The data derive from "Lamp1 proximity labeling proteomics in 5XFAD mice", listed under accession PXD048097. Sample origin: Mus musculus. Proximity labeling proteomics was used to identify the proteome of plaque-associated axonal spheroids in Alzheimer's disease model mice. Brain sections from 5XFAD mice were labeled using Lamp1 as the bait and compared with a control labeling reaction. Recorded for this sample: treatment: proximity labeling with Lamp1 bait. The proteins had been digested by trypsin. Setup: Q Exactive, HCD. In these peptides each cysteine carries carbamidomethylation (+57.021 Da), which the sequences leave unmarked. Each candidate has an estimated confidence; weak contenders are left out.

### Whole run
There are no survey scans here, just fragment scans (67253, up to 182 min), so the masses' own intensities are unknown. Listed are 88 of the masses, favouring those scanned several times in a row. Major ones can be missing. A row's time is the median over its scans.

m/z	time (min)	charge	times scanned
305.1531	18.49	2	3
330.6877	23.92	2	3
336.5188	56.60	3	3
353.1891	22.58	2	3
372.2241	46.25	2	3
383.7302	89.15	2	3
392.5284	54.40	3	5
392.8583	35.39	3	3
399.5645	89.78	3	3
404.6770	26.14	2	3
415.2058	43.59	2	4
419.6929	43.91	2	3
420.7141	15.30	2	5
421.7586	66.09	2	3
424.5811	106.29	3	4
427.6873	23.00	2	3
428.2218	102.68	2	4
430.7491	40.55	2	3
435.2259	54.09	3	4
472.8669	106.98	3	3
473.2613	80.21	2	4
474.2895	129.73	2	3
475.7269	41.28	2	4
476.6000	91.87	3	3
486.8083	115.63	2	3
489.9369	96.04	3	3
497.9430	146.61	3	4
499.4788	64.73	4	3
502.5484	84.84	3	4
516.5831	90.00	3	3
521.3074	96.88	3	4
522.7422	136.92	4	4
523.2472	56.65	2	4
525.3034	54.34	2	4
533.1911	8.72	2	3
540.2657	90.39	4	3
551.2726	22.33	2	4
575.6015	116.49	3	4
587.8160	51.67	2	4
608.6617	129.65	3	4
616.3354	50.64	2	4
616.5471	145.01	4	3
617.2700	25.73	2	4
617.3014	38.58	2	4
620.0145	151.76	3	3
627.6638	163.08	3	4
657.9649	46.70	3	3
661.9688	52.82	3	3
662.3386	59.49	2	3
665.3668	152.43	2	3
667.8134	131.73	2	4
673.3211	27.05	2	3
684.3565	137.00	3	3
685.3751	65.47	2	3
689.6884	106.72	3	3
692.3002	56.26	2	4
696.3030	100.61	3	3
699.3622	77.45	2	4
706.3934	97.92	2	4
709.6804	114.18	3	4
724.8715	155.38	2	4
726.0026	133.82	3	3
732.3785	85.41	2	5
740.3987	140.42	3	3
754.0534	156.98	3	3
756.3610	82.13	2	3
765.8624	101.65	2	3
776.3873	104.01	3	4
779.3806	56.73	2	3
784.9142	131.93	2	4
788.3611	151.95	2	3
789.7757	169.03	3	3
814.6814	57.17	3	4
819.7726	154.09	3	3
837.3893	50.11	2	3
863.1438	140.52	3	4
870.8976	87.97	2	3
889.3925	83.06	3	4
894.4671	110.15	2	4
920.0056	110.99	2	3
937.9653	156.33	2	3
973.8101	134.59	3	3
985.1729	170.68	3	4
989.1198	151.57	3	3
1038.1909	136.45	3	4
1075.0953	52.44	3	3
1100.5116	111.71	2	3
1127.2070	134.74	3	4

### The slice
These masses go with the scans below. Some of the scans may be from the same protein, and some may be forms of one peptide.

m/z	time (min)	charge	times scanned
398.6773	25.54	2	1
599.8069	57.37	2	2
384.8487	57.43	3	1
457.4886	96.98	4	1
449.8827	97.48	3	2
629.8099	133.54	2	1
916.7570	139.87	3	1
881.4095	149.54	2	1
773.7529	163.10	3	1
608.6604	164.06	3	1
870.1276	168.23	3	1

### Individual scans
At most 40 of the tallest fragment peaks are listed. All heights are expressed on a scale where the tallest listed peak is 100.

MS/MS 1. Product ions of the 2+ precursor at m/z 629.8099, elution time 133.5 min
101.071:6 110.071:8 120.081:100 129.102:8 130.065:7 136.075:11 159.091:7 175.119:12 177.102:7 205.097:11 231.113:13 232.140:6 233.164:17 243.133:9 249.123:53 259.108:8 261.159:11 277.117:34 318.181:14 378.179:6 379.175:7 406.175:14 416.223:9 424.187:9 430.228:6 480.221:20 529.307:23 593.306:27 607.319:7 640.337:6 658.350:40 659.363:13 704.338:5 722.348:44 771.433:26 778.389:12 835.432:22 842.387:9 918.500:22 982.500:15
Rank 1: EFFLELTM(+15.99)GR
Est. probability: 99%
From: Cytoplasmic FMR1-interacting protein 2 (Cyfip2, Q5SQX6) (or a close relative)
Fragment ions:
imm(F)	120.081
y1+	175.119
y2+	232.140
int. FL-CO	233.164
int. LE	243.133
a2+	249.123
b2-H2O+	259.108
int. FL	261.159
b2+	277.117
y3+	379.175
b3-H2O+	406.175
y4-CH4SO+	416.223
b3+	424.187
y4+	480.221
y5-CH4SO+	529.307
y5+	593.306
y6-CH4SO+	658.350
y6-H2O+	704.338
y6+	722.348
y7-CH4SO+	771.433
y7+	835.432
y8-CH4SO+	918.500
y8+	982.500

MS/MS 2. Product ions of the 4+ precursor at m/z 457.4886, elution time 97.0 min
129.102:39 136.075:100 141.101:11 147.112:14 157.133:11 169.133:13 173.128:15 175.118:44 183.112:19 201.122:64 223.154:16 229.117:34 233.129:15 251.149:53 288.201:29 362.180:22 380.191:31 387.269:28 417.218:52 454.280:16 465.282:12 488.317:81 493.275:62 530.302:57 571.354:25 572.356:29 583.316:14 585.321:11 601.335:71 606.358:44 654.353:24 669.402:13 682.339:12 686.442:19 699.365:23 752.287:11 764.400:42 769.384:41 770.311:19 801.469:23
Rank 1: DLKLDNVM(+15.99)LDAEGHIK
Est. probability: 99%
From: Protein kinase C gamma type (Prkcg, P63318)
Fragment ions:
y1-H2O+	129.102
y1+	147.112
a2+	201.122
b2+	229.117
y4+	454.280
y5+	583.316
b5+	585.321
y6+	654.353
b6-NH3+	682.339
b6+	699.365
y7+	769.384
Looks chimeric with: HLEIIYAINQR, 3+, precursor 457.26. Ions: y1+ 175.118, b2+ 251.149, b3+ 380.191, y3+ 417.218, b4+ 493.275, y4+ 530.302, y5+ 601.335, b5+ 606.358, y6+ 764.400

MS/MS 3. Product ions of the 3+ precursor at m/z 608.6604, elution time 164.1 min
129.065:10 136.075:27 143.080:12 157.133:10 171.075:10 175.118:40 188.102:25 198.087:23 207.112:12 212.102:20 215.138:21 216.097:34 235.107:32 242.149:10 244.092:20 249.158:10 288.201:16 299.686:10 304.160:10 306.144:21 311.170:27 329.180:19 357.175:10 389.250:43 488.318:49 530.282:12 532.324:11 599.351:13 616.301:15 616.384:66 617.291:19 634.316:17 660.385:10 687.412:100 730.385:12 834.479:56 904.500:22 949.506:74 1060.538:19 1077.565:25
Rank 1: NTIYAALQDFAQVTLR
Est. probability: 99%
From: Cytoplasmic FMR1-interacting protein 2 (Cyfip2, Q5SQX6)
Fragment ions:
imm(Y)	136.075
int. AA	143.080
y1+	175.118
a2+	188.102
b2-H2O+	198.087
int. YA-CO	207.112
int. TI	215.138
b2+	216.097
int. YA	235.107
int. LQ	242.149
int. QD	244.092
y2+	288.201
y5-H2O++	299.686
int. YAA	306.144
b3-H2O+	311.170
b3+	329.180
int. LQD	357.175
y3+	389.250
y4+	488.318
y9-H2O++	530.282
y5-NH3+	599.351
b6-H2O+	616.301
b6-NH3+	617.291
b6+	634.316
y6+	687.412
y7+	834.479
y8+	949.506
y9-NH3+	1060.538
y9+	1077.565

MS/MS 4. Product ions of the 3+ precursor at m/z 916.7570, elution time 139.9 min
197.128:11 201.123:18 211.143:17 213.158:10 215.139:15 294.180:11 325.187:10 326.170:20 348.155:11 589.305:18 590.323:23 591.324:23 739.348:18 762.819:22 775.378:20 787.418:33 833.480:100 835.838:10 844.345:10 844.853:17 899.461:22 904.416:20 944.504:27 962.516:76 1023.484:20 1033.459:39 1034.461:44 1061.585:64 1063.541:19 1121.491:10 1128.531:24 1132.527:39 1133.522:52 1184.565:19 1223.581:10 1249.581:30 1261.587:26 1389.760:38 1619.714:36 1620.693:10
Rank 1: VPLAHPEDM(+15.99)DSSDNYVEPLDTIFK
Est. probability: 90%
From: Rho GTPase-activating protein 5 (Arhgap5, P97393)
Fragment ions:
b2+	197.128
y2+	294.180
int. VEP	326.170
b14++	762.819
y7+	833.480
b15-NH3++	835.838
b15++	844.345
b15++ 13C	844.853
y8-H2O+	944.504
y8+	962.516
y9+	1061.585
b10+	1121.491

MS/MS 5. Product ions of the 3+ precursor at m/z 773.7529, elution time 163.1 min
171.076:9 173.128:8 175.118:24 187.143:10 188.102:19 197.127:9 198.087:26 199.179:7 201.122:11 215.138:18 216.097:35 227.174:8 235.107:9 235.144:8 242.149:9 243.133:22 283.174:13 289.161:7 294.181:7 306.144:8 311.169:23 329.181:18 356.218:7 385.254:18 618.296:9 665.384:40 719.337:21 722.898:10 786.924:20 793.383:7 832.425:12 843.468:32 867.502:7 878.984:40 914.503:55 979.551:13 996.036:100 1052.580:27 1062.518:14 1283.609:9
Relative to scan 3, the neutral mass is about 495.28 Da heavier. Shared peaks include scan 3's b2+, b3+ and y1+.
Rank 1: NTIYAALQDFAQVTLREPLR
Est. probability: 99%
From: Cytoplasmic FMR1-interacting protein 2 (Cyfip2, Q5SQX6)
Fragment ions:
int. VT-CO	173.128
y1+	175.118
int. TI-CO	187.143
a2+	188.102
int. TI-H2O	197.127
b2-H2O+	198.087
int. VT	201.122
int. TI	215.138
b2+	216.097
int. YA	235.107
int. LQ	242.149
int. YAA	306.144
b3-H2O+	311.169
b3+	329.181
y3+	385.254
y11++	665.384
y12++	722.898
y13++	786.924
y14++	843.468
y7-NH3+	867.502
y15++	878.984
y16++	914.503
y17++	996.036
y18++	1052.580

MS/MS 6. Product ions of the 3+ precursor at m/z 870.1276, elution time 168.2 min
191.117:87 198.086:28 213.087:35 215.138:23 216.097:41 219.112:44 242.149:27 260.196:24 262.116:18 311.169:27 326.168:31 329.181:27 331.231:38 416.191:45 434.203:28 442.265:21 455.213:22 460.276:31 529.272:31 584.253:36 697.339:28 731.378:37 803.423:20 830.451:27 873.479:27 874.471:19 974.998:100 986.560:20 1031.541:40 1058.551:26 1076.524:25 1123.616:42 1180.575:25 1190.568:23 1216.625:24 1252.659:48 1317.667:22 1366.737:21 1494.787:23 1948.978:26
Rank 1: AFNTLLPDLEEIEHLNWLEALK
Est. probability: 99%
From: Rho GTPase-activating protein 5 (Arhgap5, P97393)
Fragment ions:
a2+	191.117
int. NT-H2O	198.086
int. PD	213.087
int. TL	215.138
int. NT	216.097
b2+	219.112
y2+	260.196
int. FN	262.116
int. NTL-H2O	311.169
int. LPD	326.168
int. NTL	329.181
y3+	331.231
b4-H2O+	416.191
b4+	434.203
y4-H2O+	442.265
int. PDLE	455.213
y4+	460.276
b5-H2O+	529.272
int. PDLEE	584.253
int. PDLEEI	697.339
y7+	873.479
y16++	974.998
y8+	986.560
y17++	1031.541
y9+	1123.616
y10+	1252.659
y12+	1494.787
y16+	1948.978
Looks chimeric with: LQVEHPVTEM(+15.99)ITGTDLVEWQLR, 3+, precursor 870.78. Ions: b2+ 242.149, y5+ 731.378, y6+ 830.451, y8+ 1058.551, y10+ 1216.625, y11+ 1317.667

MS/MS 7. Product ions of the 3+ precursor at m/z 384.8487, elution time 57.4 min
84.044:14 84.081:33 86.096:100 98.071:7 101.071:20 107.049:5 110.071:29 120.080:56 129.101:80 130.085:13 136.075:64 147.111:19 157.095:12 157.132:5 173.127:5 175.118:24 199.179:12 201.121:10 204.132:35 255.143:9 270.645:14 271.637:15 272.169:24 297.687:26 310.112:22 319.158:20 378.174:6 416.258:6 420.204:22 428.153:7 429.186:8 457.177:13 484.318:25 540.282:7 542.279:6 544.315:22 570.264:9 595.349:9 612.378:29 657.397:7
Rank 1: GDHFLYTN(+0.98)GK
Est. probability: 99%
From: WD repeat-containing protein 1 (Wdr1, O88342)
Fragment ions:
imm(K-NH3)	84.081
imm(L/I)	86.096
imm(H)	110.071
imm(F)	120.080
y1-H2O+	129.101
y1-NH3+	130.085
imm(Y)	136.075
y1+	147.111
y2+	204.132
b3+	310.112
y3+	319.158
y4+	420.204
a4+	429.186
b4+	457.177
b5+	570.264

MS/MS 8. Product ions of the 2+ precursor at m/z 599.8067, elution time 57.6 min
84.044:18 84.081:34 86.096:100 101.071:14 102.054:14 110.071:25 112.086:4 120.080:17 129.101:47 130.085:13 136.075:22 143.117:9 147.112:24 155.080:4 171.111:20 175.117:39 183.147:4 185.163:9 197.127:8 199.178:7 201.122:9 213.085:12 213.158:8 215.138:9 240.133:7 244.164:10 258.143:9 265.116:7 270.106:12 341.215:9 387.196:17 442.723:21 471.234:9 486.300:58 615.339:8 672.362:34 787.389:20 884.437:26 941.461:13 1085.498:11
Rank 1: LGSGPDGEPTIR
Est. probability: 99%
From: Protein kinase C gamma type (Prkcg, P63318)
Fragment ions:
imm(E-H2O)	84.044
imm(L/I)	86.096
imm(E)	102.054
imm(R-NH3)	112.086
a2+	143.117
int. GP	155.080
b2+	171.111
y1+	175.117
int. TI-H2O	197.127
int. PD	213.085
int. TI	215.138
b3-H2O+	240.133
b3+	258.143
int. GPD	270.106
y8++	442.723
y9++	471.234
y4+	486.300
y5+	615.339
y6+	672.362
y7+	787.389
y8+	884.437
y9+	941.461

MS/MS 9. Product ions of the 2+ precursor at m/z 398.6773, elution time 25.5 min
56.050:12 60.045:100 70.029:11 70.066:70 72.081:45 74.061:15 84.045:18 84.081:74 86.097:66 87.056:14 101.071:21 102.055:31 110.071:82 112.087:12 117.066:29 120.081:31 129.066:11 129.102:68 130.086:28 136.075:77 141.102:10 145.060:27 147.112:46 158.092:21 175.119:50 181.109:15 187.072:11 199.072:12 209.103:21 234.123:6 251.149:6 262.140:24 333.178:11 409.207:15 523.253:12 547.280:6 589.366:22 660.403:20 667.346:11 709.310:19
Rank 1: SGENFDK
Est. probability: 99%
From: Protein kinase C gamma type (Prkcg, P63318)
Fragment ions:
a1+	60.045
imm(E-H2O)	84.045
imm(K-NH3)	84.081
imm(N)	87.056
imm(E)	102.055
a2+	117.066
imm(F)	120.081
y1-H2O+	129.102
y1-NH3+	130.086
b2+	145.060
y1+	147.112
y2+	262.140
y3+	409.207
y4+	523.253
y6+	709.310

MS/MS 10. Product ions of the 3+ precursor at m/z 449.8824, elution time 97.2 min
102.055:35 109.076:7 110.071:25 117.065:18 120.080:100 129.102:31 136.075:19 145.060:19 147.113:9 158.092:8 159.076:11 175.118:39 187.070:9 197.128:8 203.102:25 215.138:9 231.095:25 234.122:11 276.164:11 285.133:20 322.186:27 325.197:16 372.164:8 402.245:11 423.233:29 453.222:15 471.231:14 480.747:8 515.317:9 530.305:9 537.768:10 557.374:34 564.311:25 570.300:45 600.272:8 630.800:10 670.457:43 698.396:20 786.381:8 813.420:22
Compared with scan 9, the neutral mass is about 551.29 Da heavier. Recurring here: that scan's b2+. Shifted by that mass: that scan's y1+ to 698.396 (y5+ here), y2+ to 813.420 (y6+ here).
Rank 1: SGENFDKFFTR
Est. probability: 99%
From: Protein kinase C gamma type (Prkcg, P63318)
Fragment ions:
imm(E)	102.055
a2+	117.065
imm(F)	120.080
b2+	145.060
y1-NH3+	158.092
int. GE-CO	159.076
y1+	175.118
int. GE	187.070
y2+	276.164
y3+	423.233
y7++	480.747
y8++	537.768
y4+	570.300
y10++	630.800
y5+	698.396
y6+	813.420
Looks chimeric with: HFSVEGQLEFR, 3+, precursor 450.23. Ions: b2+ 285.133, y2+ 322.186, b3+ 372.164, b4+ 471.231, y4+ 564.311, b5+ 600.272

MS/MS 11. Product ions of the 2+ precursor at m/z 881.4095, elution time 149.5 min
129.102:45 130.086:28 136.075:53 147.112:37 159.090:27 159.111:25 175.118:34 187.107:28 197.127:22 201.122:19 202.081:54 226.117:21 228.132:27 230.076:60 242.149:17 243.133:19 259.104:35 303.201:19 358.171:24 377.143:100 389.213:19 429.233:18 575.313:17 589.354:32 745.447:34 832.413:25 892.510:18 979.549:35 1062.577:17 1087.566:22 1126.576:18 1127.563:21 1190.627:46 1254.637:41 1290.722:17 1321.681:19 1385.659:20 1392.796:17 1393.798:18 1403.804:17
Rank 1: NDFMGAM(+15.99)SFGVSELLK
Est. probability: 99%
From: Protein kinase C gamma type (Prkcg, P63318)
Fragment ions:
y1-H2O+	129.102
y1-NH3+	130.086
y1+	147.112
int. VS-CO	159.111
int. VS	187.107
a2+	202.081
b2+	230.076
int. EL	243.133
b3+	377.143
int. VSEL	429.233
y5+	589.354
y7+	745.447
y8+	892.510
y9+	979.549
y10-CH4SO+	1062.577
y10+	1126.576
y12+	1254.637
y13-CH4SO+	1321.681

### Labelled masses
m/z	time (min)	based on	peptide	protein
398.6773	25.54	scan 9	SGENFDK	Prkcg
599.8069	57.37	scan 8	LGSGPDGEPTIR	Prkcg
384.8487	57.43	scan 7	GDHFLYTN(+0.98)GK	Wdr1
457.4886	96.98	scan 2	DLKLDNVM(+15.99)LDAEGHIK	Prkcg
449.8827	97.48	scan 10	SGENFDKFFTR	Prkcg
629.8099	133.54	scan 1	EFFLELTM(+15.99)GR	Cyfip2 (or a close relative)
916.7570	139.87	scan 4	VPLAHPEDM(+15.99)DSSDNYVEPLDTIFK	Arhgap5
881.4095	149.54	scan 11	NDFMGAM(+15.99)SFGVSELLK	Prkcg
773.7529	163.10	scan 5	NTIYAALQDFAQVTLREPLR	Cyfip2
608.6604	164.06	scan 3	NTIYAALQDFAQVTLR	Cyfip2
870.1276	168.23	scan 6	AFNTLLPDLEEIEHLNWLEALK	Arhgap5

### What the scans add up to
- Scans 1, 3 and 5: 3 peptides of Cytoplasmic FMR1-interacting protein 2 (Cyfip2, Q5SQX6). These scans cover residues 477-496 and 624-633 of its 1253 residues. 1 of the peptides could also come from a close relative.
- Scans 2, 8, 9, 10 and 11: 5 peptides of Protein kinase C gamma type (Prkcg, P63318). These scans cover residues 253-268, 480-495, 598-609 and 639-649 of its 697 residues.
- Scans 4 and 6: 2 peptides of Rho GTPase-activating protein 5 (Arhgap5, P97393). These scans cover residues 345-366 and 1077-1100 of its 1503 residues.